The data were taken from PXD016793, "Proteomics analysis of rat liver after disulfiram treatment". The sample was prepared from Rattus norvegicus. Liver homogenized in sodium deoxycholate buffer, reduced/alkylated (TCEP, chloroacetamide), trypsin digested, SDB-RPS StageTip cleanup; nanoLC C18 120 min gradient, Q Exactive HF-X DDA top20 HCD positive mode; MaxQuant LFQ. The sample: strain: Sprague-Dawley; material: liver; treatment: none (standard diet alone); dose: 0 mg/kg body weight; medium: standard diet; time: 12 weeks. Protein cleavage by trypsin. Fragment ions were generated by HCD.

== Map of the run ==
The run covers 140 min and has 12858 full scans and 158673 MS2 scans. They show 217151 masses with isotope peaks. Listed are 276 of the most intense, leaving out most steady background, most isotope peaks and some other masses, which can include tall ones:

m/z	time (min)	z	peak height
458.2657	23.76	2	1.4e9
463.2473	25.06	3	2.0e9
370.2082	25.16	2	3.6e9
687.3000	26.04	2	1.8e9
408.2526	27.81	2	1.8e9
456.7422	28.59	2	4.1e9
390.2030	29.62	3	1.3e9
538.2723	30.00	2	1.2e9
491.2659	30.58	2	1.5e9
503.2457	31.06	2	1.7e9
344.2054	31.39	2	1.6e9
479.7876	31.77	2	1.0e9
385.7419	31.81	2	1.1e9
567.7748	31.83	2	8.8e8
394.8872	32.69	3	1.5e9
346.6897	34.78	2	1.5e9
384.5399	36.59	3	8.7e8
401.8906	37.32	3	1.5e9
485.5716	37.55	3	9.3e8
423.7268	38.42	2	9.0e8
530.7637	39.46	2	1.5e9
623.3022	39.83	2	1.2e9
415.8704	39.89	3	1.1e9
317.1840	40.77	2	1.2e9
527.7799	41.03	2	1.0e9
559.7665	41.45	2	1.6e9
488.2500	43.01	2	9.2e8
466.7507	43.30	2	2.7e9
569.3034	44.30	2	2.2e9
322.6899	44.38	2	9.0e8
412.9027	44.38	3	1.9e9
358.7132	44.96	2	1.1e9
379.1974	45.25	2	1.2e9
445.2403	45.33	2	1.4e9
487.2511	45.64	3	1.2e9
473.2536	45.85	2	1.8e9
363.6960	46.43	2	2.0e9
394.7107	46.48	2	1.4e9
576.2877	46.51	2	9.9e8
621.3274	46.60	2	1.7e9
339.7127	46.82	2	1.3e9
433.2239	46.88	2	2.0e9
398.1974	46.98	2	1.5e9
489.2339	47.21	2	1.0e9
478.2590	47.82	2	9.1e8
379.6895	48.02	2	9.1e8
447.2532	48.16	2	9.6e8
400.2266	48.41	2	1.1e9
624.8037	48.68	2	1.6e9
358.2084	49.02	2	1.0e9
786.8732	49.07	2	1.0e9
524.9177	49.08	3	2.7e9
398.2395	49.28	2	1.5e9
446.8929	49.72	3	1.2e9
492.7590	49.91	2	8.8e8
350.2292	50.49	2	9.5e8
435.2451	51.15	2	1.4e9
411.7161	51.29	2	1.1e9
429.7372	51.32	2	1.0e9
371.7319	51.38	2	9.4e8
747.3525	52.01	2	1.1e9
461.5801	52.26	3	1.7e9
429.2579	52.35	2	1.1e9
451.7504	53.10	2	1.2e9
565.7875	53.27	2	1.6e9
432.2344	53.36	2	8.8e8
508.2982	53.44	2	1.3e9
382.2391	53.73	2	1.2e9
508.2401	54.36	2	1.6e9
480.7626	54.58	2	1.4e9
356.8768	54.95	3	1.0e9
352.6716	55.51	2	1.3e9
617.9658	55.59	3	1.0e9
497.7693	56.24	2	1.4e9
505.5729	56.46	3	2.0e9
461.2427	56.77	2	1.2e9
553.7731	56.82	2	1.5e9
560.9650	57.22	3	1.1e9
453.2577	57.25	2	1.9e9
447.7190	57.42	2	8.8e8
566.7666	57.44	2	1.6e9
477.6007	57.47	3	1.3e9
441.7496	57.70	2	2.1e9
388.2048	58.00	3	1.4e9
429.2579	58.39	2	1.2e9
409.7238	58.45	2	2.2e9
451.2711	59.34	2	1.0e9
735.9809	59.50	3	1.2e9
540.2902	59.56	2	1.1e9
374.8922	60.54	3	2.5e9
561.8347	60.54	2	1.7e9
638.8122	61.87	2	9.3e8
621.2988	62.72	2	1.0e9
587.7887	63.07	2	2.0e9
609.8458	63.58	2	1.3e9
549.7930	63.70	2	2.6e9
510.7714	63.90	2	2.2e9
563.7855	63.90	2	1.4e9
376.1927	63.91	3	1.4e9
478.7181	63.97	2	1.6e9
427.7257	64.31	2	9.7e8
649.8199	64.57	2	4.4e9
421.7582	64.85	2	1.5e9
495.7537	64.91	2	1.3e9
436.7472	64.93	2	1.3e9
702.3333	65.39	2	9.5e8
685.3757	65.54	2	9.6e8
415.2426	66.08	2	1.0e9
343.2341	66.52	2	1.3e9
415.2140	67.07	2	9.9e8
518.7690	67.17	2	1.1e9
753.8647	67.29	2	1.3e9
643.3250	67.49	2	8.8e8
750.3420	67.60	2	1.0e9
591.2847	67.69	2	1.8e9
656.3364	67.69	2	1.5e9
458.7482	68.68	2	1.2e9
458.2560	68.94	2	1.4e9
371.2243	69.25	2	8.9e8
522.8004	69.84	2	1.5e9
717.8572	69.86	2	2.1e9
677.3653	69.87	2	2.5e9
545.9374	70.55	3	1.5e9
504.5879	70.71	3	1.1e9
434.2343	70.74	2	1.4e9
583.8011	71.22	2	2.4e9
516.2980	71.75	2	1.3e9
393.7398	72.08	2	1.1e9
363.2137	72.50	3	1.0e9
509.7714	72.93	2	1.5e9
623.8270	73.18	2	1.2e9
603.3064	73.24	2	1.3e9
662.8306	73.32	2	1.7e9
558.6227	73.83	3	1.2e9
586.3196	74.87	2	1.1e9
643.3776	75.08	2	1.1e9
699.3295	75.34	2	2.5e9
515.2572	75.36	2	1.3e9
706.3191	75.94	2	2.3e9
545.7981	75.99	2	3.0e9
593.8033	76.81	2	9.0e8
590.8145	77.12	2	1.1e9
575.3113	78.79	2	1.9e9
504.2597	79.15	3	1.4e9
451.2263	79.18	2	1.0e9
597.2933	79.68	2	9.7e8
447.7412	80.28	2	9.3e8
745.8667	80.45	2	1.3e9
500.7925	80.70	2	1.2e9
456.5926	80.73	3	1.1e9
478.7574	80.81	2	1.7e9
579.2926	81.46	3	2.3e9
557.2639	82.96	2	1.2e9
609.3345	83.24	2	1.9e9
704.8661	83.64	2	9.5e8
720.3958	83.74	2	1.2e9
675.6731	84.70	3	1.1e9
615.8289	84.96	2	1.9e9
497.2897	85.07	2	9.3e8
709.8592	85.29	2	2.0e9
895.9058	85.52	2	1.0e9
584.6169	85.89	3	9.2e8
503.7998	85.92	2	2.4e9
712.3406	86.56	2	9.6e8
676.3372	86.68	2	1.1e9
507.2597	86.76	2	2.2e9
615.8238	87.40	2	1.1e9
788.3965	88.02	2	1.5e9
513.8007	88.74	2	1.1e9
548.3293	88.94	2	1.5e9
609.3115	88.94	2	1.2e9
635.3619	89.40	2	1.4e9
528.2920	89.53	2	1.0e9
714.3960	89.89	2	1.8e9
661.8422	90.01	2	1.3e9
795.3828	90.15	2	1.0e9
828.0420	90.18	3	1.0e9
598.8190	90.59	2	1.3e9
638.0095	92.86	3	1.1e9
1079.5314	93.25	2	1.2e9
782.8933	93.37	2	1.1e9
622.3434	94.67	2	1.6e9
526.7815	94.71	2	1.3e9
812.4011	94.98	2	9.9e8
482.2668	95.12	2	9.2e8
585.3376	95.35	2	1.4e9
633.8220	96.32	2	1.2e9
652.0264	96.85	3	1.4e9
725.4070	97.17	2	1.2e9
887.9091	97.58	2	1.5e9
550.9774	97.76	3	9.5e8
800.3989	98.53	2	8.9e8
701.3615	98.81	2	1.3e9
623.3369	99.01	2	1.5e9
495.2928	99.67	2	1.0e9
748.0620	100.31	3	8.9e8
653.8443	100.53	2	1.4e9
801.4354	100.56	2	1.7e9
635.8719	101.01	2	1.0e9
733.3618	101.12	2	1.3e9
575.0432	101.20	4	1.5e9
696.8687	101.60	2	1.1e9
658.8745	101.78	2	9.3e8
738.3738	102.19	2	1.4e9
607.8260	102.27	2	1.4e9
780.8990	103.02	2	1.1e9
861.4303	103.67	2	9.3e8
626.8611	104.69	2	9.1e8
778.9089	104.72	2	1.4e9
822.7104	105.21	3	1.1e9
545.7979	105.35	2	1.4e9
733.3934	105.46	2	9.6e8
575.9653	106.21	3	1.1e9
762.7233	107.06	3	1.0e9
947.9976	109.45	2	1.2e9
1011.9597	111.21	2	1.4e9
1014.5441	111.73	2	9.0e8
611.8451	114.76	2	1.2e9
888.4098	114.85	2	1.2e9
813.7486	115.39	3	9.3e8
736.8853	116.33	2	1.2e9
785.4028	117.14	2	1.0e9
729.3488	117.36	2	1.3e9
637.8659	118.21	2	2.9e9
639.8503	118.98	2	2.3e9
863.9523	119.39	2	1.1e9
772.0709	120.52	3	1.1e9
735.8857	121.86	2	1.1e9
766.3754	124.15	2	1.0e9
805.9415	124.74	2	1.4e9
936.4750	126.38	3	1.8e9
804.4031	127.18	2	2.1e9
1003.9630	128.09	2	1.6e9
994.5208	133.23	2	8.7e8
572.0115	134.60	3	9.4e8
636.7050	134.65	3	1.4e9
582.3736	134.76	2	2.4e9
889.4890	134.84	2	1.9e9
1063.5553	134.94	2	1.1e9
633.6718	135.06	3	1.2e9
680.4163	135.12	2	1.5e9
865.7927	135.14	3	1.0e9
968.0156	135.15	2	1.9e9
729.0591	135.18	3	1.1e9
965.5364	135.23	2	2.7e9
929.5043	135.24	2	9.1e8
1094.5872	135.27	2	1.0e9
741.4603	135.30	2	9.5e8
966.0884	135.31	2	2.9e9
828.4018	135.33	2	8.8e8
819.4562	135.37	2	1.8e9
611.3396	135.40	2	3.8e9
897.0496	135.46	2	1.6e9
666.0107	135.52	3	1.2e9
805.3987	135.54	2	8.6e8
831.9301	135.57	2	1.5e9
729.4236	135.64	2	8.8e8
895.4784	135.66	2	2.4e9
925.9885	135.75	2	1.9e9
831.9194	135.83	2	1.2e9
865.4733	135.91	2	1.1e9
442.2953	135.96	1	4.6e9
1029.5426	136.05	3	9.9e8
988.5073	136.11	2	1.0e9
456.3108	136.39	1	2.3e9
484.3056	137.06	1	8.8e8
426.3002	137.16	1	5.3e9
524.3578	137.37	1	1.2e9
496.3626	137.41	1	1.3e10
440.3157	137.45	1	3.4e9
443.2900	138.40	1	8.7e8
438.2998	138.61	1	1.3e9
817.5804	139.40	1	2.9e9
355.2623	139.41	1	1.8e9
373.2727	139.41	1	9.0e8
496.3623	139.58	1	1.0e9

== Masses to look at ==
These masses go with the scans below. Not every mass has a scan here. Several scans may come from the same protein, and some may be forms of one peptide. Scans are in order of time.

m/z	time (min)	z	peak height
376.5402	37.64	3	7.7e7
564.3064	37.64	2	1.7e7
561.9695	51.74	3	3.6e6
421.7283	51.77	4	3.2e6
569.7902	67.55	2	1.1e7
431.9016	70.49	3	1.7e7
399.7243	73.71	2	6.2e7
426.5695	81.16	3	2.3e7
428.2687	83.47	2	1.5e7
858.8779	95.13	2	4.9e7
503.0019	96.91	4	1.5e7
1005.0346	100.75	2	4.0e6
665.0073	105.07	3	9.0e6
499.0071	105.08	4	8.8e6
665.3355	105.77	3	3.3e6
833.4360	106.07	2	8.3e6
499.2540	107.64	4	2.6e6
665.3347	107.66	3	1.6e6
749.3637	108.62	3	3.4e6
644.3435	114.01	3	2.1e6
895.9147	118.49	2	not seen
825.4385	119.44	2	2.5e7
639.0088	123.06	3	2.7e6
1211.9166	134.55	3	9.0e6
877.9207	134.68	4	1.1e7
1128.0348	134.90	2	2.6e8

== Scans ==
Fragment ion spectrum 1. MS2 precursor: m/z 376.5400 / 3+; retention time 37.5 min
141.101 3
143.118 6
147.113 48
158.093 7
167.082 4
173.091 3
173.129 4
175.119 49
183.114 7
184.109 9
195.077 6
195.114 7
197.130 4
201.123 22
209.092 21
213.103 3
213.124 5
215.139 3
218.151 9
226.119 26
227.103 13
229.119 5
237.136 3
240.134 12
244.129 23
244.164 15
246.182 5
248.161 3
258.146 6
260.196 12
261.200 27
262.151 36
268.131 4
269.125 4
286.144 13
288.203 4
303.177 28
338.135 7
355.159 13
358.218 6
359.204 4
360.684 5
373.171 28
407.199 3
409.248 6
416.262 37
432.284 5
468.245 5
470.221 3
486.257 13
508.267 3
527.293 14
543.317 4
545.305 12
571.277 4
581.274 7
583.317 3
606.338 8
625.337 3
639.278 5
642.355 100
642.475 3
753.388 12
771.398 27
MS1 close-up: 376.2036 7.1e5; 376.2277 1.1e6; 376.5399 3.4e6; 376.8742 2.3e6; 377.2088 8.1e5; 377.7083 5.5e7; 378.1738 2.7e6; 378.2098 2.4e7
Ion assignments: y1 (175.119), y2 (303.177), y3 (416.262), y4 (545.305), y5 (642.355), y6 (771.398), b2 (229.119), b4 (486.257), b5 (583.317), y1-NH3 (158.093), y4-H2O (527.293), y5-NH3 (625.337), y6-H2O (753.388), b4-H2O (468.245), a2 (201.123), int(EP-H2O) (209.092), int(EP) (227.103), int(KE-H2O) (240.134), int(DK) (244.129), int(KE) (258.146), int(DKE-H2O) (355.159), int(DKE) (373.171), int(DKEP) (470.221)
Peptide: LDKEPEIQR
Confidence: near certain
Alternatives: none in contention
From: Peroxisomal acyl-coenzyme A oxidase 2 (Acox2, P97562)

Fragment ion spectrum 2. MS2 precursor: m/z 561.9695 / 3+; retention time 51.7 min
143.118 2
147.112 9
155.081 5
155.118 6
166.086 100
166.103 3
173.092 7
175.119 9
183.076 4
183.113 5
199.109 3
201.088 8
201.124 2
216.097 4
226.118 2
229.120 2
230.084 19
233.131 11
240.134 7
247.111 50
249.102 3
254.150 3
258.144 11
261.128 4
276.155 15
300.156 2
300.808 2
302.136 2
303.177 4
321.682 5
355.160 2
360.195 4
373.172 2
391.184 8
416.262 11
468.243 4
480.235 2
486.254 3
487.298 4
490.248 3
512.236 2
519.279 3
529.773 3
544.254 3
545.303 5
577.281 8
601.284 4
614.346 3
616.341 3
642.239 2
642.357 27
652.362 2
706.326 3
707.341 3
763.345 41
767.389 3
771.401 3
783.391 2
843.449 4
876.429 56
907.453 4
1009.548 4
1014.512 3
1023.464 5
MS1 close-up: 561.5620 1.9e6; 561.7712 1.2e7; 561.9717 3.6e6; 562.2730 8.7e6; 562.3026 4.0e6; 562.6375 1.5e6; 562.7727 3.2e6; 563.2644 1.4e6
Compared with scan 1, this peptide measures about 556.29 Da heavier. Recurring here: that scan's y1, y2, y3, y4, y5 and y6.
Ion assignments: y1 (175.119), y2 (303.177), y3 (416.262), y4 (545.303), y5 (642.357), y5^2+ (321.682), y6 (771.401), y8 (1014.512), b2 (201.088), b3 (300.156), b2-H2O (183.076), b6-H2O (652.362), b7-H2O (767.389), a2 (173.092)
Peptide: EAVEKLDKEPEIQR
Confidence: near certain
Alternatives: none in contention
From: Peroxisomal acyl-coenzyme A oxidase 2 (Acox2, P97562)
Probably mixed in: VM[Oxidation]IGESVDEK (2+), giving y1 (147.112), b2 (247.111), y2 (276.155), b3 (360.195), y3 (391.184), y4 (490.248), y5 (577.281), y6 (706.326), y7 (763.345), y8 (876.429), y9 (1023.464)

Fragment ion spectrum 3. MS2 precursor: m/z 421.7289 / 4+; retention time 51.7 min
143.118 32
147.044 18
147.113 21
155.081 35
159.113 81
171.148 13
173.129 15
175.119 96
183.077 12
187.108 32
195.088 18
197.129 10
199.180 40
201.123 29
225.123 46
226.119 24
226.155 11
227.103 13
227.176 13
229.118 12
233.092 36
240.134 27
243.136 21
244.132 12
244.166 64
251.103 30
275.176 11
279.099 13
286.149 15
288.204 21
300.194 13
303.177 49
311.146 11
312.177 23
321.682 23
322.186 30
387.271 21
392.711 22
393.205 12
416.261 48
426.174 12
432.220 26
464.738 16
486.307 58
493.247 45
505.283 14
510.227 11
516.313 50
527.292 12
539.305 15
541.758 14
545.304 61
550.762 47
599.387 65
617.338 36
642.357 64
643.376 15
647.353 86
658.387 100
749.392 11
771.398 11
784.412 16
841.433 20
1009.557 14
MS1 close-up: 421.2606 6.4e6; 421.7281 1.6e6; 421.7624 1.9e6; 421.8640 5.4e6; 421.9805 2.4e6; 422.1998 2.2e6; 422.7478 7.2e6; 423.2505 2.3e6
Same neutral mass as scan 2, at another charge and at about the same time. Recurring here: that scan's y1, y2, y3, y4, y5, y5^2+ and y6.
Ion assignments: y1 (175.119), y2 (303.177), y3 (416.261), y4 (545.304), y5 (642.357), y5^2+ (321.682), y6 (771.398), b7^2+ (393.205), y2-NH3 (286.149), y4-H2O (527.292), b2-H2O (183.077)
Peptide: EAVEKLDKEPEIQR
Confidence: near certain
Alternatives: none in contention
From: Peroxisomal acyl-coenzyme A oxidase 2 (Acox2, P97562)
Probably mixed in: YDGSGHMEVLR (3+), giving b2 (279.099), y2 (288.204), y3 (387.271), y4 (516.313), y5 (647.353), y6 (784.412), y7 (841.433)

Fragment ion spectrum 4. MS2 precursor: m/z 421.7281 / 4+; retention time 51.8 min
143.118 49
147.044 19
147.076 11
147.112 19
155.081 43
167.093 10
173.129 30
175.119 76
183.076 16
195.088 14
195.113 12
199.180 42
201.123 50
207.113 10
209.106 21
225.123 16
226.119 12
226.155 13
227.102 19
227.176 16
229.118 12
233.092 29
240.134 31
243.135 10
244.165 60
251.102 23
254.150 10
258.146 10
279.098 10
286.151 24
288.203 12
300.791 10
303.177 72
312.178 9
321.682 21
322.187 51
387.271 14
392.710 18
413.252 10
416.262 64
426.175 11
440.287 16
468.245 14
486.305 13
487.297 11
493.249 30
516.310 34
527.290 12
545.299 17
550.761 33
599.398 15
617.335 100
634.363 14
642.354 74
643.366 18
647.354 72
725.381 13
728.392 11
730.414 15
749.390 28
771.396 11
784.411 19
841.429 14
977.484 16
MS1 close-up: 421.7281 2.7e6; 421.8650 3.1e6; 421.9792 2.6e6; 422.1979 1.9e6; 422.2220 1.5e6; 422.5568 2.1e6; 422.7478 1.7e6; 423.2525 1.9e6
Same precursor as scan 3 and at about the same time. Recurring here: scan 3's y1, y2, y3, y4, y5, y5^2+ and y6.
Ion assignments: y1 (175.119), y2 (303.177), y3 (416.262), y4 (545.299), y5 (642.354), y5^2+ (321.682), y6 (771.396), y2-NH3 (286.151), y4-H2O (527.290), b2-H2O (183.076), int(PEIQ) (468.245)
Peptide: EAVEKLDKEPEIQR
Confidence: very likely
Alternatives: none in contention
From: Peroxisomal acyl-coenzyme A oxidase 2 (Acox2, P97562)
Probably mixed in: YDGSGHMEVLR (3+), giving b2 (279.098), y2 (288.203), y3 (387.271), y4 (516.310), y5 (647.354), y6 (784.411), y7 (841.429)

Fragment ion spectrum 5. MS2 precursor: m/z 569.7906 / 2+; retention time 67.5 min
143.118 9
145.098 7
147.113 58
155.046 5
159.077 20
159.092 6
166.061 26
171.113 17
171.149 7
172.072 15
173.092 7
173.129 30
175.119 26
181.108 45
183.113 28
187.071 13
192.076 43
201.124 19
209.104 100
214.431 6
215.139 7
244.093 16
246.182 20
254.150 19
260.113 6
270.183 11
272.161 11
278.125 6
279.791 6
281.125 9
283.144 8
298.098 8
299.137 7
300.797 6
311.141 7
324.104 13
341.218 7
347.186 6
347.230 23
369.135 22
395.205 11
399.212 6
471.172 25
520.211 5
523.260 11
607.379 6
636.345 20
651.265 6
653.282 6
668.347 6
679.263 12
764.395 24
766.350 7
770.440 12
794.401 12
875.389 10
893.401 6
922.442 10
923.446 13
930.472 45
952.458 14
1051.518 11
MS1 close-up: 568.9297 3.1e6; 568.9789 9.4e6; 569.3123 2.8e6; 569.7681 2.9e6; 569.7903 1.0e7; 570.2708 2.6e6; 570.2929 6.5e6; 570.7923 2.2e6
Ion assignments: y1 (147.113), y2 (246.182), y3 (347.230), y5 (607.379), y6 (770.440), y7 (930.472), b2 (209.104), b3 (369.135), b5 (679.263), b7 (893.401), b7-H2O (875.389), a2 (181.108), int(C[Carbamidomethyl]YF) (471.172)
Peptide: AHC[Carbamidomethyl]YFITVK
Confidence: near certain
Alternatives: none in contention
From: Peroxisomal acyl-coenzyme A oxidase 2 (Acox2, P97562)
Probably mixed in: DAGMQLQGYR (2+), giving y1 (175.119), b2 (187.071), b3 (244.093), y3 (395.205), y4 (523.260), y5 (636.345)

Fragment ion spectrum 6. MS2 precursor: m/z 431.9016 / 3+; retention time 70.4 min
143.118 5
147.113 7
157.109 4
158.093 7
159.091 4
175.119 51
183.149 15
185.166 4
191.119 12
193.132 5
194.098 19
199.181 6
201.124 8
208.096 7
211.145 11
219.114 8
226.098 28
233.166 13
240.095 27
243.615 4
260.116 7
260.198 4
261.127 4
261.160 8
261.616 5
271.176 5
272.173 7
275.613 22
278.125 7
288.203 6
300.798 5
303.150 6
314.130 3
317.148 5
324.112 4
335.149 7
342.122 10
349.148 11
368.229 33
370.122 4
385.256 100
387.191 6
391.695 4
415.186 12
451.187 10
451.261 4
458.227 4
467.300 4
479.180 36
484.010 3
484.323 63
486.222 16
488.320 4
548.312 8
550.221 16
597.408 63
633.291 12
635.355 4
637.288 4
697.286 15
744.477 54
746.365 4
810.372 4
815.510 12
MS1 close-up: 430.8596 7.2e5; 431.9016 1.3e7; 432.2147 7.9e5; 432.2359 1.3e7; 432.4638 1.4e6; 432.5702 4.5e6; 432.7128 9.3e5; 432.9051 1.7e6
Ion assignments: y1 (175.119), y2 (288.203), y3 (385.256), y3^2+ (193.132), y4 (484.323), y5 (597.408), y6 (744.477), y7 (815.510), b3 (342.122), b4 (479.180), b4^2+ (240.095), b5 (550.221), b5^2+ (275.613), b6 (697.286), b6^2+ (349.148), b7 (810.372), y1-H2O (157.109), y1-NH3 (158.093), y2-NH3 (271.176), y3-NH3 (368.229), y4-NH3 (467.300), b3-CH4SO (278.125), b3-H2O (324.112), b4-CH4SO (415.186), b5-CH4SO (486.222), b6-CH4SO (633.291), a3 (314.130), a4 (451.187), int(PI-CO) (183.149), int(AF-CO) (191.119), int(PI) (211.145), int(AF) (219.114), int(FI-CO) (233.166), int(FI) (261.160)
Peptide: HGM[Oxidation]HAFIVPIR
Confidence: near certain
Alternatives: none in contention
From: Peroxisomal acyl-coenzyme A oxidase 2 (Acox2, P97562)

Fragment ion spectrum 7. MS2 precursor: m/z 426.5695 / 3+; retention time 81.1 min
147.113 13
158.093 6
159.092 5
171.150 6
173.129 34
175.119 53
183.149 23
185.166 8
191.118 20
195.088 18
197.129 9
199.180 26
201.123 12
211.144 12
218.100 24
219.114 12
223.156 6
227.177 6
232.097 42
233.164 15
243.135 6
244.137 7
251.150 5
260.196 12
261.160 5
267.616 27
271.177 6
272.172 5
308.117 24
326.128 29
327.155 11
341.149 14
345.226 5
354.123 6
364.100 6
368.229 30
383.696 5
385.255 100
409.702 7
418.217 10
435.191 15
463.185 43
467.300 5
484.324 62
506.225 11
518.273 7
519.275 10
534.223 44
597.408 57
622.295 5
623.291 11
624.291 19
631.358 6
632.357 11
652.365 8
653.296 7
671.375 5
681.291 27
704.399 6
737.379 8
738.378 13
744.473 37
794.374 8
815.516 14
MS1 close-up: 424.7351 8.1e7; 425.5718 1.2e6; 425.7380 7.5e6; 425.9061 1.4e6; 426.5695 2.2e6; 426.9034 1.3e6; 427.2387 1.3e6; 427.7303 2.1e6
Against scan 6, the neutral mass is about 16.00 Da lighter. Recurring here: that scan's y1, y3, y4, y5, y6 and y7. Moved by the same mass, divided by the ion's charge: scan 6's b3 to 326.128, b4 to 463.185, b4^2+ to 232.097, b5 to 534.223, b5^2+ to 267.616.
Ion assignments: y1 (175.119), y3 (385.255), y4 (484.324), y5 (597.408), y6 (744.473), y7 (815.516), b2 (195.088), b3 (326.128), b4 (463.185), b4^2+ (232.097), b5 (534.223), b5^2+ (267.616), b6 (681.291), b6^2+ (341.149), b7 (794.374), y1-NH3 (158.093), y2-NH3 (271.177), y3-NH3 (368.229), y4-NH3 (467.300), b3-H2O (308.117), a4 (435.191), a5 (506.225), a6 (653.296), int(PI-CO) (183.149), int(AF-CO) (191.118), int(VP) (197.129), int(PI) (211.144), int(AF) (219.114), int(FI-CO) (233.164), int(FI) (261.160)
Peptide: HGMHAFIVPIR
Confidence: near certain
Alternatives: none in contention
From: Peroxisomal acyl-coenzyme A oxidase 2 (Acox2, P97562)

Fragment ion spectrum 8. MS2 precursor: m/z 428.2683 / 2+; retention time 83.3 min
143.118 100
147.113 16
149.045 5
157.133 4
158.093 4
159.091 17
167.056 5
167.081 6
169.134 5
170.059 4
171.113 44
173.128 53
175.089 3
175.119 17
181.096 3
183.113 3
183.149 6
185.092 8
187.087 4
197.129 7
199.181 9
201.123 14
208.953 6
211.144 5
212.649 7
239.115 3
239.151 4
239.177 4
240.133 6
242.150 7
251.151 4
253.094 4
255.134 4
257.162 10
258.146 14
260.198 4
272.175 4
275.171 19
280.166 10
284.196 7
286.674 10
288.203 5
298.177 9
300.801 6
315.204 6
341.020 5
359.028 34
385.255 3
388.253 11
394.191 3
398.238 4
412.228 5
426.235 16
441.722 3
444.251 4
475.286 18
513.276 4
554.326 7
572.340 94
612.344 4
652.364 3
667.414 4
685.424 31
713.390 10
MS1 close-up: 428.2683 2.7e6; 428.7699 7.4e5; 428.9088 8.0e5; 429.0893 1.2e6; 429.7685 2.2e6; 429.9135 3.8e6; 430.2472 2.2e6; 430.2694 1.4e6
Ion assignments: y1 (147.113), y2 (275.171), y3 (388.253), y4 (475.286), y5 (572.340), y5^2+ (286.674), y6 (685.424), b2 (171.113), b3 (284.196), y2-H2O (257.162), y2-NH3 (258.146), y5-H2O (554.326), y6-H2O (667.414), a2 (143.118), int(PS-H2O) (167.081), int(LP-CO) (183.149), int(PS) (185.092), int(LP) (211.144), int(LQ) (242.150), int(LPS-H2O) (280.166), int(LPS) (298.177), int(PSLQ) (426.235)
Peptide: GILPSLQK
Confidence: near certain
Alternatives: none in contention
From: Peroxisomal acyl-coenzyme A oxidase 2 (Acox2, P97562)
Probably mixed in: SILAWTVTHQK (3+), giving b2 (201.123), y3 (412.228), y4 (513.276), y5 (612.344), y6 (713.390)

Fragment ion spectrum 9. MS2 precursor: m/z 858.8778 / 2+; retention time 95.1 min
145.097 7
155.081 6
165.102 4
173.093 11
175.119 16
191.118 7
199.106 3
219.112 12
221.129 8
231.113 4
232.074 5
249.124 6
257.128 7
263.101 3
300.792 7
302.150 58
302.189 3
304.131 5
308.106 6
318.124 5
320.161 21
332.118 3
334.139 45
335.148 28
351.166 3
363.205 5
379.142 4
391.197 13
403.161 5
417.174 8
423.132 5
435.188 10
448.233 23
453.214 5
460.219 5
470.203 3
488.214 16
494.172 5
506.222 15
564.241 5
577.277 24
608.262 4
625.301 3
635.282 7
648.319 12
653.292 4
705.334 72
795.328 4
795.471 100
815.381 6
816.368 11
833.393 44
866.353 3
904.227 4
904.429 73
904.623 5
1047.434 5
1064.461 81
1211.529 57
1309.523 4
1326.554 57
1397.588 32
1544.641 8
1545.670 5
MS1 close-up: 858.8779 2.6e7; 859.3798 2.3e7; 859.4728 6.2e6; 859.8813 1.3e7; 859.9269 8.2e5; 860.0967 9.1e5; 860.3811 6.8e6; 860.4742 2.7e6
Ion assignments: y1 (175.119), y2 (335.148), y3 (448.233), y4 (577.277), y6 (705.334), y7 (833.393), y8 (904.429), y9 (1064.461), y10 (1211.529), y11 (1326.554), y12 (1397.588), b2 (173.093), b3 (320.161), b4 (391.197), b5 (506.222), b6 (653.292), y2-NH3 (318.124), y7-H2O (815.381), y7-NH3 (816.368), y9-NH3 (1047.434), y11-NH3 (1309.523), b2-H2O (155.081), b3-H2O (302.150), b5-H2O (488.214), b6-H2O (635.282), b8-H2O (866.353), a2 (145.097), a4 (363.205), a6 (625.301), int(FA-CO) (191.118), int(FA) (219.112), int(TF-CO) (221.129), int(TF-H2O) (231.113), int(C[Carbamidomethyl]A) (232.074), int(TF) (249.124), int(DF) (263.101), int(FC[Carbamidomethyl]) (308.106), int(FAD) (334.139), int(FC[Carbamidomethyl]A) (379.142), int(EIC[Carbamidomethyl]) (403.161), int(DFC[Carbamidomethyl]) (423.132), int(TFAD) (435.188), int(ADFC[Carbamidomethyl]) (494.172)
Peptide: ATFADFC[Carbamidomethyl]AQGAEIC[Carbamidomethyl]R
Confidence: near certain
Alternatives: none in contention
From: Peroxisomal acyl-coenzyme A oxidase 2 (Acox2, P97562)

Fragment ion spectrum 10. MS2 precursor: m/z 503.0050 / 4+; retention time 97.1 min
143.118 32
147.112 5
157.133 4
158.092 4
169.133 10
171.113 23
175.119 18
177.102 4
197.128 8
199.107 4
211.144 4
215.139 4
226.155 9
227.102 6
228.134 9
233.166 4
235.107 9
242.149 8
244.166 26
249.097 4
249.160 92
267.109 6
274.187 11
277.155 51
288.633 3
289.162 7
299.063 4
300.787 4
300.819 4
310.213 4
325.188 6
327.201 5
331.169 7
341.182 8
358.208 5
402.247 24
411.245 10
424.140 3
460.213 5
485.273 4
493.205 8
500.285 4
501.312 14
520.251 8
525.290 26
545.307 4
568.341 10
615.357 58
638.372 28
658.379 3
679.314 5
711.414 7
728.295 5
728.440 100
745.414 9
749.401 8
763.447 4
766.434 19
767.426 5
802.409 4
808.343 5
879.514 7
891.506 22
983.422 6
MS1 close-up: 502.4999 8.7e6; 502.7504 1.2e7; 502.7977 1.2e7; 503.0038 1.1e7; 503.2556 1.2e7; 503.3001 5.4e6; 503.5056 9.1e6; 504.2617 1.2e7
Ion assignments: y1 (175.119), y2 (274.187), y3 (411.245), y4 (525.290), y5 (638.372), y6 (766.434), y7 (879.514), b9 (983.422), y1-NH3 (158.092), y6-NH3 (749.401), b5-CH4SO (520.251)
Peptide: M[Oxidation]GLEHIDNGFLQLNHVR
Confidence: near certain
Alternatives: none in contention
From: Peroxisomal acyl-coenzyme A oxidase 2 (Acox2, P97562)
Probably mixed in: LYLNVLNR (2+), giving b2 (277.155), y2 (289.162), y3 (402.247), y4 (501.312), y5 (615.357), y6 (728.440), y7 (891.506)

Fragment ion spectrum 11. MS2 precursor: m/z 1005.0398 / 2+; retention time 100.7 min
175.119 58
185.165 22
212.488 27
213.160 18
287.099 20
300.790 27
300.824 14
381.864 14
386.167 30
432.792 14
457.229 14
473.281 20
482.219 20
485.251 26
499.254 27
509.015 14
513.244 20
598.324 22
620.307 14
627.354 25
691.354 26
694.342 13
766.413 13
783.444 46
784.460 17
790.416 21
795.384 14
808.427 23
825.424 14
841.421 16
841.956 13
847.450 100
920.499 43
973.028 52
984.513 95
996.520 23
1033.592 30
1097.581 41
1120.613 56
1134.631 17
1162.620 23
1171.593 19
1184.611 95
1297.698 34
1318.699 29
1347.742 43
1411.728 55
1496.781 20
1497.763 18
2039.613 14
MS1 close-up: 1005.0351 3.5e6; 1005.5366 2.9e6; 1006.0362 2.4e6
Ion assignments: y1 (175.119), y4 (473.281), y5 (620.307), y6 (691.354), y7 (790.416), y8 (847.450), y9 (984.513), y10 (1097.581), y11 (1184.611), y12 (1297.698), y13 (1411.728), b2 (213.160), b5 (499.254), b6 (598.324), b11 (1162.620), b13 (1318.699), y6-CH4SO (627.354), y8-CH4SO (783.444), y9-CH4SO (920.499), y10-CH4SO (1033.592), y11-CH4SO (1120.613), y13-CH4SO (1347.742), b5-NH3 (482.219), b7-H2O (694.342), b8-NH3 (808.427), a2 (185.165), precursor-CH4SO^2+ (973.028), precursor-NH3^2+ (996.520), int(DGN) (287.099), int(DGNV) (386.167)
Peptide: VLDGNVNLSLHGVAM[Oxidation]NAIR
Confidence: very likely
Alternatives: none in contention
From: Peroxisomal acyl-coenzyme A oxidase 2 (Acox2, P97562)

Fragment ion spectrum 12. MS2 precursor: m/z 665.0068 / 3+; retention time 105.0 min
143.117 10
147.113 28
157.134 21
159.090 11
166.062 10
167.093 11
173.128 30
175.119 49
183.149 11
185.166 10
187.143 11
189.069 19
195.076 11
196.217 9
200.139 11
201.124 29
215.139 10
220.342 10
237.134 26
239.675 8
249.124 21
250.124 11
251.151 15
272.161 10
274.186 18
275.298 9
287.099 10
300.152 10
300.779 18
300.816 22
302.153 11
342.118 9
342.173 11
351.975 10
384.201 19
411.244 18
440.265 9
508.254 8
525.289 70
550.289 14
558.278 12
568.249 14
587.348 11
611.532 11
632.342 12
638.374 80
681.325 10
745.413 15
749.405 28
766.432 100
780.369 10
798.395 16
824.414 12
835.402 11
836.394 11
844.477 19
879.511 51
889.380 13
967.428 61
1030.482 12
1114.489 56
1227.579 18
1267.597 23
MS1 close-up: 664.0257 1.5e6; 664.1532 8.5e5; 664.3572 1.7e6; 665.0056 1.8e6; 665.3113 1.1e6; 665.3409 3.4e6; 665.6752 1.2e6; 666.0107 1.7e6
Against scan 10, the neutral mass is about 15.99 Da lighter. Recurring here: that scan's y1, y2, y3, y4, y5, y6 and y7. Shifted by that mass: that scan's b9 to 967.428.
Ion assignments: y1 (175.119), y2 (274.186), y3 (411.244), y4 (525.289), y5 (638.374), y6 (766.432), y7 (879.511), y7^2+ (440.265), b2 (189.069), b3 (302.153), b5 (568.249), b9 (967.428), b10 (1114.489), b11 (1227.579), y4-NH3 (508.254), y6-NH3 (749.405), int(HV) (237.134), int(HI) (251.151), int(DNG) (287.099)
Peptide: MGLEHIDNGFLQLNHVR
Confidence: near certain
Alternatives: none in contention
From: Peroxisomal acyl-coenzyme A oxidase 2 (Acox2, P97562)

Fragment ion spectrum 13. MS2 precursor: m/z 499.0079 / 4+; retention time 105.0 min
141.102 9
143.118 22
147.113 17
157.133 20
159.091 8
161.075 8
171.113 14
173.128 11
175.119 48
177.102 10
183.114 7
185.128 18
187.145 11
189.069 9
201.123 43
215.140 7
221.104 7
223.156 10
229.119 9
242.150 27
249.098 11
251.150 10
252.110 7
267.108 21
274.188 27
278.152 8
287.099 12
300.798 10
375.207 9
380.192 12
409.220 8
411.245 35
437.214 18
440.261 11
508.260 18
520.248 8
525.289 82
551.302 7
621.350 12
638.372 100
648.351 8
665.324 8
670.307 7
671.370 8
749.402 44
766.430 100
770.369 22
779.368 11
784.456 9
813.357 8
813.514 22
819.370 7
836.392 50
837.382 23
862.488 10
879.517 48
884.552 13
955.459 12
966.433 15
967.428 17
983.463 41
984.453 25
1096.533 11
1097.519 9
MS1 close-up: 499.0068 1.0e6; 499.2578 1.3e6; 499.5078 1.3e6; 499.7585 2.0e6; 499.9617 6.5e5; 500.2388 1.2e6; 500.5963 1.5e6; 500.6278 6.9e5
The same neutral mass as scan 12, at another charge and at about the same time. Shared peaks include scan 12's y1, y2, y3, y4, y5, y6, y7 and y7^2+.
Ion assignments: y1 (175.119), y2 (274.188), y3 (411.245), y4 (525.289), y5 (638.372), y6 (766.430), y7 (879.517), y7^2+ (440.261), b2 (189.069), b9 (967.428), y4-NH3 (508.260), y5-NH3 (621.350), y6-NH3 (749.402), y6-NH3^2+ (375.207), y7-NH3 (862.488), a2 (161.075), int(GL-CO) (143.118), int(GL) (171.113), int(ID-CO) (201.123), int(HI-CO) (223.156), int(ID) (229.119), int(LQ) (242.150), int(EH-H2O) (249.098), int(HI) (251.150), int(NH) (252.110), int(EH) (267.108), int(DNG) (287.099), int(LEH) (380.192), int(GLEH) (437.214)
Peptide: MGLEHIDNGFLQLNHVR
Confidence: near certain
Alternatives: none in contention
From: Peroxisomal acyl-coenzyme A oxidase 2 (Acox2, P97562)

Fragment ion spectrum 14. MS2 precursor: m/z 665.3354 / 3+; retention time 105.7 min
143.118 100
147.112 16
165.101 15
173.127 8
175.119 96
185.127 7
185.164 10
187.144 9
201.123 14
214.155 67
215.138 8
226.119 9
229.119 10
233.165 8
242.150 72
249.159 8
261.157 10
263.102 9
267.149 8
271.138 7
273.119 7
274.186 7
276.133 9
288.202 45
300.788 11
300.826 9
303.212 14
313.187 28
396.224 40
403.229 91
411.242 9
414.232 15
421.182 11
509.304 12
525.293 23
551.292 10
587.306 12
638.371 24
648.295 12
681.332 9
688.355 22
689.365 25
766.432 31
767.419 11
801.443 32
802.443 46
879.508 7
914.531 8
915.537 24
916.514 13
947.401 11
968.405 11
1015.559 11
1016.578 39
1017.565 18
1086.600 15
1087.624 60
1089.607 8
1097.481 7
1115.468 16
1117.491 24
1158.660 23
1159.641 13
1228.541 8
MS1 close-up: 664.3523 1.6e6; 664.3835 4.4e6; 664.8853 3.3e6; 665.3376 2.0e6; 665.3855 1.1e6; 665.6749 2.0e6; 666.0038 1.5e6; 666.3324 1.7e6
Compared with scan 13, the neutral mass is about 0.98 Da heavier. Recurring here: that scan's y1, y2, y3, y4, y5, y6 and y7. Moved by the same mass: scan 13's b9 to 968.405.
Ion assignments: y1 (175.119), y2 (274.186), y3 (411.242), y4 (525.293), y5 (638.371), y6 (766.432), y7 (879.508), b6 (681.332), b9 (968.405), b10 (1115.468), b11 (1228.541), b10-H2O (1097.481)
Peptide: MGLEHIDN[Deamidated]GFLQLNHVR
Confidence: very likely
Alternatives: none in contention
From: Peroxisomal acyl-coenzyme A oxidase 2 (Acox2, P97562)

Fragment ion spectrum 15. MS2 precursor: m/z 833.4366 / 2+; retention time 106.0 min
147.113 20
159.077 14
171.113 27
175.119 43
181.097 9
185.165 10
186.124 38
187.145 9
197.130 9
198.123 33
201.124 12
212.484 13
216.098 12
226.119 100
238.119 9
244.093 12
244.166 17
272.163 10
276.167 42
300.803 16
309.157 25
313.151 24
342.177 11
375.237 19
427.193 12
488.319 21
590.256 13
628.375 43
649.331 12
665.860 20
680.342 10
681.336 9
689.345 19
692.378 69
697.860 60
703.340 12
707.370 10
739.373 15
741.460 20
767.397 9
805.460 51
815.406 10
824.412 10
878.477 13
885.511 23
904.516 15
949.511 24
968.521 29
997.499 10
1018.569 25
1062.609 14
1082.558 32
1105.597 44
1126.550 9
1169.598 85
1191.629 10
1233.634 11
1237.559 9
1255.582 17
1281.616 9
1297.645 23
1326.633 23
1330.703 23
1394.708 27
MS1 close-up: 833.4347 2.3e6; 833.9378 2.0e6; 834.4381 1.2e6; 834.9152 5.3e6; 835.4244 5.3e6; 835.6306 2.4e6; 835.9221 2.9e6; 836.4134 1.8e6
Ion assignments: y1 (175.119), y2 (276.167), y3 (375.237), y4 (488.319), y6 (692.378), y7 (805.460), y8 (968.521), y9 (1082.558), y10 (1169.598), y11 (1297.645), y11^2+ (649.331), y12 (1394.708), y12^2+ (697.860), b2 (171.113), b3 (272.163), y6-CH4SO (628.375), y7-CH4SO (741.460), y9-CH4SO (1018.569), y10-CH4SO (1105.597), y12-CH4SO (1330.703), y12-CH4SO^2+ (665.860), y12-NH3^2+ (689.345), y13-H2O^2+ (739.373), b7-H2O (680.342), a3 (244.166), int(GT) (159.077), int(PQ-CO) (198.123), int(VT) (201.124), int(QS) (216.098), int(PQ) (226.119), int(PQS) (313.151), int(PQSN) (427.193), int(PQSNY) (590.256), int(PQSNYL) (703.340)
Peptide: LGTPQSNYLGM[Oxidation]LVTR
Confidence: near certain
Alternatives: none in contention
From: Peroxisomal acyl-coenzyme A oxidase 2 (Acox2, P97562)

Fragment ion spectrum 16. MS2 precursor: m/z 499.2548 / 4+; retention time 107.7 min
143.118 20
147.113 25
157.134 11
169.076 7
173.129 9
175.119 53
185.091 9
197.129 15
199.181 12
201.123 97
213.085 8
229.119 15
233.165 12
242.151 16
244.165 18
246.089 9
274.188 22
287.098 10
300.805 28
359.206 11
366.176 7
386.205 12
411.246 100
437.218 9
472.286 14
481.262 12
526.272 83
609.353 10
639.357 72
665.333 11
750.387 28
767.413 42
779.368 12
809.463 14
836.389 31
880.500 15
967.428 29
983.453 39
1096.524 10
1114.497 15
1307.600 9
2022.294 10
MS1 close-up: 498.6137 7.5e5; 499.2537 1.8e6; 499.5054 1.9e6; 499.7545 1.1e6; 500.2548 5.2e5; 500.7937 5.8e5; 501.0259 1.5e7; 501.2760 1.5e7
Same neutral mass as scan 14, in a different charge state, but 2 min later. A modification may sit on another residue here, which would move the fragments between the two sites. Shared peaks include that scan's y1, y2 and y3.
Ion assignments: y1 (175.119), y2 (274.188), y3 (411.246), y4 (526.272), y5 (639.357), y6 (767.413), y7 (880.500), b9 (967.428), b10 (1114.497), y6-NH3 (750.387), precursor^3+ (665.333), int(ID-CO) (201.123), int(ID) (229.119), int(LQ) (242.151), int(DNG) (287.098), int(HID) (366.176)
Peptide: MGLEHIDNGFLQLN[Deamidated]HVR
Confidence: near certain
Alternatives: none in contention
From: Peroxisomal acyl-coenzyme A oxidase 2 (Acox2, P97562)

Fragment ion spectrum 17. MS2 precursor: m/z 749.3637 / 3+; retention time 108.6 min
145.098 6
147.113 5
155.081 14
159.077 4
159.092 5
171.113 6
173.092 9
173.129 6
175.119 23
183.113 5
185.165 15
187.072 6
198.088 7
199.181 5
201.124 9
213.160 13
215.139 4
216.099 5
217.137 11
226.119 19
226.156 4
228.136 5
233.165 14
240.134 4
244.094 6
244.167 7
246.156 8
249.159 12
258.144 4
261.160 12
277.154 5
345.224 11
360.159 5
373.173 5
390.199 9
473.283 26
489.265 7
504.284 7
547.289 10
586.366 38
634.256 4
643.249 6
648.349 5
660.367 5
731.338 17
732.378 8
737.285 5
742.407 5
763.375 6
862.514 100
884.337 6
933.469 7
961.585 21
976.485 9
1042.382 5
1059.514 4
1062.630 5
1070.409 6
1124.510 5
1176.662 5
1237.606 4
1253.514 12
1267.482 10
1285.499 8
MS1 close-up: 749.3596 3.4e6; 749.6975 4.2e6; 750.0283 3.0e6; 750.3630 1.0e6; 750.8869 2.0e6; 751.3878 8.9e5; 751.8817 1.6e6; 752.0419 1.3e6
Ion assignments: y1 (175.119), y2 (246.156), y3 (345.224), y4 (473.283), y5 (586.366), y7 (862.514), y8 (961.585), y9 (1062.630), y10 (1176.662), b2 (173.092), b8 (884.337), b10 (1070.409), b12 (1285.499), b2-H2O (155.081), b3-H2O (226.119), b7-H2O (737.285), b12-H2O (1267.482), a2 (145.098), int(AS) (159.077), int(VA) (171.113), int(TV-CO) (173.129), int(TV-H2O) (183.113), int(VL-CO) (185.165), int(EG) (187.072), int(NT-H2O) (198.088), int(TV) (201.124), int(VL) (213.160), int(NT) (216.099), int(QV) (228.136), int(EN) (244.094), int(LY-CO) (249.159), int(LY) (277.154), int(YLQV) (504.284)
Peptide: ATASC[Carbamidomethyl]TYEGENTVLYLQVAR
Confidence: near certain
Alternatives: none in contention
From: Peroxisomal acyl-coenzyme A oxidase 2 (Acox2, P97562)

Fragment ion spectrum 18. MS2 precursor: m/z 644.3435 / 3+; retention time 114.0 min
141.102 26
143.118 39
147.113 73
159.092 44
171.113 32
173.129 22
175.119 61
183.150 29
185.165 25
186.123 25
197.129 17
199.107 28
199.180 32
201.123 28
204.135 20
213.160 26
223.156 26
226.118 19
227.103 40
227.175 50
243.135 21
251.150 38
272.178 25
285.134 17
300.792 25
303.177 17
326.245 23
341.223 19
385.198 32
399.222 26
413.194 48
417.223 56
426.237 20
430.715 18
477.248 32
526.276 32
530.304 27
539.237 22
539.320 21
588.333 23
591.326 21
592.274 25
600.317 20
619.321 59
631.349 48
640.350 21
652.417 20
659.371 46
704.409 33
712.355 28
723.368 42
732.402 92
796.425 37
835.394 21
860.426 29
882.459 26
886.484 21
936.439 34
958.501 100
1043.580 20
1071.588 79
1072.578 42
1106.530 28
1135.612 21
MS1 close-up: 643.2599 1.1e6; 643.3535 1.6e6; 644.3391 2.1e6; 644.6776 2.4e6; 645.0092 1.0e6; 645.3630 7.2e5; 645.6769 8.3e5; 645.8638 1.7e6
Ion assignments: y1 (147.113), y7 (723.368), y8 (860.426), y8^2+ (430.715), y11^2+ (600.317), b5 (619.321), b6 (732.402), b8 (958.501), b9 (1071.588), b11^2+ (640.350), y6-CH4SO (588.333), y7-CH4SO (659.371), y11-CH4SO (1135.612), b11-H2O^2+ (631.349), a5 (591.326), a6 (704.409), int(PELH) (477.248)
Peptide: RDFSLLPELHALSTGM[Oxidation]K
Confidence: very likely
Alternatives: none in contention
From: Peroxisomal acyl-coenzyme A oxidase 2 (Acox2, P97562)

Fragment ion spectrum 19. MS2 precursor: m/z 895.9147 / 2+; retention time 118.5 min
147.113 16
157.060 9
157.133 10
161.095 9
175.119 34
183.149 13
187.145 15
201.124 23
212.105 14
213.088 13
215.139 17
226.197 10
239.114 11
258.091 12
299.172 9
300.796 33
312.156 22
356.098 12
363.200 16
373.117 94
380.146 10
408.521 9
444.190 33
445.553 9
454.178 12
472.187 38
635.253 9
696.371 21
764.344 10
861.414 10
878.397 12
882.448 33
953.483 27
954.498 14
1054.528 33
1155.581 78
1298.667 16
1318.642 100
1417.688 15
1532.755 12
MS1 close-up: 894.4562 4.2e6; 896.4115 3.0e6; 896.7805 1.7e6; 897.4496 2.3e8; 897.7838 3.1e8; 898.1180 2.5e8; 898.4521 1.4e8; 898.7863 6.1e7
Ion assignments: y1 (175.119), y3 (363.200), y6 (696.371), y7 (882.448), y8 (953.483), y9 (1054.528), y10 (1155.581), y11 (1318.642), y13 (1532.755), b2 (258.091), b3 (373.117), b4 (472.187), b5 (635.253), b4-H2O (454.178), a4 (444.190), int(PD) (213.088), int(PDV) (312.156)
Peptide: C[Carbamidomethyl]PDVYTTAWAYVSTR at M+1
Confidence: near certain
Alternatives: none in contention
From: Peroxisomal acyl-coenzyme A oxidase 2 (Acox2, P97562)

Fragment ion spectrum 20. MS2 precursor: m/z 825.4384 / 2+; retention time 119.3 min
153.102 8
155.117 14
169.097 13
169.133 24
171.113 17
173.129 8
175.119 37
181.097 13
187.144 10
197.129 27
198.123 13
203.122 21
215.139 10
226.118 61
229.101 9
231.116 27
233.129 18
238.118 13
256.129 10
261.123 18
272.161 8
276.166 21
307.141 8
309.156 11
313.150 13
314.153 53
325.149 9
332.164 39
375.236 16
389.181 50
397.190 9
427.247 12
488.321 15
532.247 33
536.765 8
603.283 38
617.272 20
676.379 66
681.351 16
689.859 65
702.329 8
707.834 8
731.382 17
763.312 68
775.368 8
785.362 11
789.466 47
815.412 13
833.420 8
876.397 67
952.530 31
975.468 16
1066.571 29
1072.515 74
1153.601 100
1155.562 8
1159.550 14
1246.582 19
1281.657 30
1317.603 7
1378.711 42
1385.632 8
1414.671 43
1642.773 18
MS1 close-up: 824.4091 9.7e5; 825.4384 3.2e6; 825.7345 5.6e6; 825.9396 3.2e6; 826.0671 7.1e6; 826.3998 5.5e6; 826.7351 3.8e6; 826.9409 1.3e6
Relative to scan 15, this peptide measures about 16.00 Da lighter. Recurring here: that scan's b2, b3, y1, y2, y3 and y4. Shifted by that mass: scan 15's y6 to 676.379, y7 to 789.466, y8 to 952.530, y9 to 1066.571, y10 to 1153.601.
Ion assignments: y1 (175.119), y2 (276.166), y3 (375.236), y4 (488.321), y6 (676.379), y7 (789.466), y8 (952.530), y9 (1066.571), y10 (1153.601), y11 (1281.657), y12 (1378.711), y12^2+ (689.859), b2 (171.113), b3 (272.161), y12-NH3^2+ (681.351), y13-H2O^2+ (731.382), b2-H2O (153.102), int(GTP-H2O) (238.118), int(GTP) (256.129), int(PQS) (313.150)
Peptide: LGTPQSNYLGMLVTR
Confidence: near certain
Alternatives: none in contention
From: Peroxisomal acyl-coenzyme A oxidase 2 (Acox2, P97562)

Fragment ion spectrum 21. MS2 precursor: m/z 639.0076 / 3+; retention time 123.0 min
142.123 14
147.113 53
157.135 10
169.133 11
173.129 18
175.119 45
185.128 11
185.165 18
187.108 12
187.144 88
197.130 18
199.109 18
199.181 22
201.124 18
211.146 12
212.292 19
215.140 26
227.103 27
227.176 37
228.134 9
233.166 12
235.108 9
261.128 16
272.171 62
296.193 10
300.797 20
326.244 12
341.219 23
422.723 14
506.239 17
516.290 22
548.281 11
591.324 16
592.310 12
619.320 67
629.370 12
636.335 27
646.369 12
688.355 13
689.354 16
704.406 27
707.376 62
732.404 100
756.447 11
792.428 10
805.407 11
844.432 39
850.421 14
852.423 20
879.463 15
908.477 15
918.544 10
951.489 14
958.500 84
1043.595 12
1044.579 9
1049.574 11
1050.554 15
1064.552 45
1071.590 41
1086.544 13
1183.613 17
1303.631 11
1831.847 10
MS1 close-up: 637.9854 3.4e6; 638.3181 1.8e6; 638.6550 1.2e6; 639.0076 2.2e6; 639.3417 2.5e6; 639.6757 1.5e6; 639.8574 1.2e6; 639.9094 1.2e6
Compared with scan 18, the neutral mass is about 16.01 Da lighter. Recurring here: that scan's b5, b6, b8, b9 and y1. Moved by the same mass, divided by the ion's charge: that scan's y7 to 707.376, y8 to 844.432, y8^2+ to 422.723, y11^2+ to 592.310.
Ion assignments: y1 (147.113), y6 (636.335), y7 (707.376), y8 (844.432), y8^2+ (422.723), y11 (1183.613), y11^2+ (592.310), b4 (506.239), b5 (619.320), b6 (732.404), b8 (958.500), b9 (1071.590), y2-NH3 (261.128), a5 (591.324), a6 (704.406), a9 (1043.595), int(PELHA) (548.281)
Peptide: RDFSLLPELHALSTGMK
Confidence: near certain
Alternatives: none in contention
From: Peroxisomal acyl-coenzyme A oxidase 2 (Acox2, P97562)

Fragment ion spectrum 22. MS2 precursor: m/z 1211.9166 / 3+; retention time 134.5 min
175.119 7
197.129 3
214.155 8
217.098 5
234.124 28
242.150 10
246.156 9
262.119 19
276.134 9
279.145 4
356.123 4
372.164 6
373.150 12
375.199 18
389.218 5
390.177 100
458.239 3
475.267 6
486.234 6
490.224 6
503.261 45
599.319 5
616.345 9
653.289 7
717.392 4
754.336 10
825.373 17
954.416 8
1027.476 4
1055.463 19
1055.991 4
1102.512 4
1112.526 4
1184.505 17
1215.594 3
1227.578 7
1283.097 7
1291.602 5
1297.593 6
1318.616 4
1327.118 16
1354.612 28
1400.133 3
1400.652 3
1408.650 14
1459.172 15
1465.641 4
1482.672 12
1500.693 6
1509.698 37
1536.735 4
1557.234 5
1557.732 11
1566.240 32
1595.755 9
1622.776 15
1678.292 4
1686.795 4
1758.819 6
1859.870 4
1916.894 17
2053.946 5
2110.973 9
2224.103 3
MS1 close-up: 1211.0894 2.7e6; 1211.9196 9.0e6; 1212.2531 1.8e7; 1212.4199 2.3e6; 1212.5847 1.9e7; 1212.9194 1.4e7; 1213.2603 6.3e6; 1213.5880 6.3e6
Ion assignments: y1 (175.119), y2 (246.156), y3 (375.199), y4 (490.224), y5 (653.289), y6 (754.336), y7 (825.373), y8 (954.416), y9 (1055.463), y10 (1184.505), y11 (1297.593), y12 (1354.612), y13 (1482.672), y14 (1595.755), y15 (1758.819), y16 (1859.870), y17 (1916.894), y18 (2053.946), y18^2+ (1027.476), y19 (2110.973), y19^2+ (1055.991), y20^2+ (1112.526), y22^2+ (1227.578), y23^2+ (1291.602), y24^2+ (1327.118), y25^2+ (1408.650), y26^2+ (1459.172), y27^2+ (1509.698), y28^2+ (1566.240), y29^2+ (1622.776), b2 (262.119), b3 (390.177), b4 (503.261), b5 (616.345), b6 (717.392), y13-NH3 (1465.641), y23-NH3^2+ (1283.097), y24-NH3^2+ (1318.616), y25-NH3^2+ (1400.133), y27-H2O^2+ (1500.693), y28-H2O^2+ (1557.234), y28-NH3^2+ (1557.732), y30-NH3^2+ (1678.292), b3-H2O (372.164), b3-NH3 (373.150), b4-NH3 (486.234), b5-NH3 (599.319), a2 (234.124), a4 (475.267), int(QI-CO) (214.155), int(QI) (242.150), int(FQ) (276.134), int(FQI) (389.218)
Peptide: NFQIITTYAQTELGHGTYLQGLETEATYDEAR
Confidence: near certain
Alternatives: none in contention
From: Peroxisomal acyl-coenzyme A oxidase 2 (Acox2, P97562)

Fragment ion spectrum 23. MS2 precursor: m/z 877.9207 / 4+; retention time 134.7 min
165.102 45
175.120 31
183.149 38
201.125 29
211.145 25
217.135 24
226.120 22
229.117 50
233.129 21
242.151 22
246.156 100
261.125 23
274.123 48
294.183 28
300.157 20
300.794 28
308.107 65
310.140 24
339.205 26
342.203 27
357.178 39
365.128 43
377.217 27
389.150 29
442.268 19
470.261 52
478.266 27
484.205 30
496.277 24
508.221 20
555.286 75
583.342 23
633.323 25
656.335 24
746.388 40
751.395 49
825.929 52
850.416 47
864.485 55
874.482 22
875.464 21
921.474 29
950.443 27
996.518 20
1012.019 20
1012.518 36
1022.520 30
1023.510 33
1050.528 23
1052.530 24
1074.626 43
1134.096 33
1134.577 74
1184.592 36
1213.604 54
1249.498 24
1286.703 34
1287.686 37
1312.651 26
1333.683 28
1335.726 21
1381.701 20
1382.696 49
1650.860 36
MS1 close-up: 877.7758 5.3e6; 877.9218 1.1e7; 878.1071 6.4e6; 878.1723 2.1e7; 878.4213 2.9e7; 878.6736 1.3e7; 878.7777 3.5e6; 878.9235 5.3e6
Ion assignments: y1 (175.120), y2 (246.156), y4 (508.221), y9 (950.443), b2 (274.123), b3 (389.150)
Peptide: LC[Carbamidomethyl]DLYALHGVLTNSGDFLHDGFLSGAQVDM[Oxidation]AR
Confidence: toss-up
Alternatives: none in contention
From: Peroxisomal acyl-coenzyme A oxidase 2 (Acox2, P97562), if the peptide is right

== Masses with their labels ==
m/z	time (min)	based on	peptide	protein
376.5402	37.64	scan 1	LDKEPEIQR	Acox2
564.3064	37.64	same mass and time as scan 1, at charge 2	LDKEPEIQR	Acox2
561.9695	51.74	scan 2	EAVEKLDKEPEIQR	Acox2
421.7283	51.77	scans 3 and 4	EAVEKLDKEPEIQR	Acox2
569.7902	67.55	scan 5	AHC[Carbamidomethyl]YFITVK	Acox2
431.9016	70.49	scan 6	HGM[Oxidation]HAFIVPIR	Acox2
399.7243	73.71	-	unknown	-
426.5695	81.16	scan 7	HGMHAFIVPIR	Acox2
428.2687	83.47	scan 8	GILPSLQK	Acox2
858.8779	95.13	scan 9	ATFADFC[Carbamidomethyl]AQGAEIC[Carbamidomethyl]R	Acox2
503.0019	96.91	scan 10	M[Oxidation]GLEHIDNGFLQLNHVR	Acox2
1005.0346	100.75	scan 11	VLDGNVNLSLHGVAM[Oxidation]NAIR	Acox2
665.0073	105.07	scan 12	MGLEHIDNGFLQLNHVR	Acox2
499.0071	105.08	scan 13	MGLEHIDNGFLQLNHVR	Acox2
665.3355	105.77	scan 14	MGLEHIDN[Deamidated]GFLQLNHVR	Acox2
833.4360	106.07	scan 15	LGTPQSNYLGM[Oxidation]LVTR	Acox2
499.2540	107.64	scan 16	MGLEHIDNGFLQLN[Deamidated]HVR	Acox2
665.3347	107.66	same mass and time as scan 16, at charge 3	MGLEHIDNGFLQLN[Deamidated]HVR	Acox2
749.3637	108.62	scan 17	ATASC[Carbamidomethyl]TYEGENTVLYLQVAR	Acox2
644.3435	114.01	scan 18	RDFSLLPELHALSTGM[Oxidation]K	Acox2
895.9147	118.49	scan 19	C[Carbamidomethyl]PDVYTTAWAYVSTR at M+1	Acox2
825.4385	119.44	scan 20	LGTPQSNYLGMLVTR	Acox2
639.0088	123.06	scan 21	RDFSLLPELHALSTGMK	Acox2
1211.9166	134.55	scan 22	NFQIITTYAQTELGHGTYLQGLETEATYDEAR	Acox2
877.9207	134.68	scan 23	LC[Carbamidomethyl]DLYALHGVLTNSGDFLHDGFLSGAQVDM[Oxidation]AR (uncertain)	Acox2, if the peptide is right
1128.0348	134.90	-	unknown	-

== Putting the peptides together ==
- Scans 1, 2, 3, 4, 5, 6, 7, 8, 9, 10, 11, 12, 13, 14, 15, 16, 17, 18, 19, 20, 21 and 22: 13 peptides of Peroxisomal acyl-coenzyme A oxidase 2 (Acox2, P97562). These scans cover residues 109-127, 144-175, 215-225, 245-261, 283-297, 304-311, 378-409, 430-449, 495-509, 545-553 and 557-570 of its 681 residues. Scan 23 may belong here too.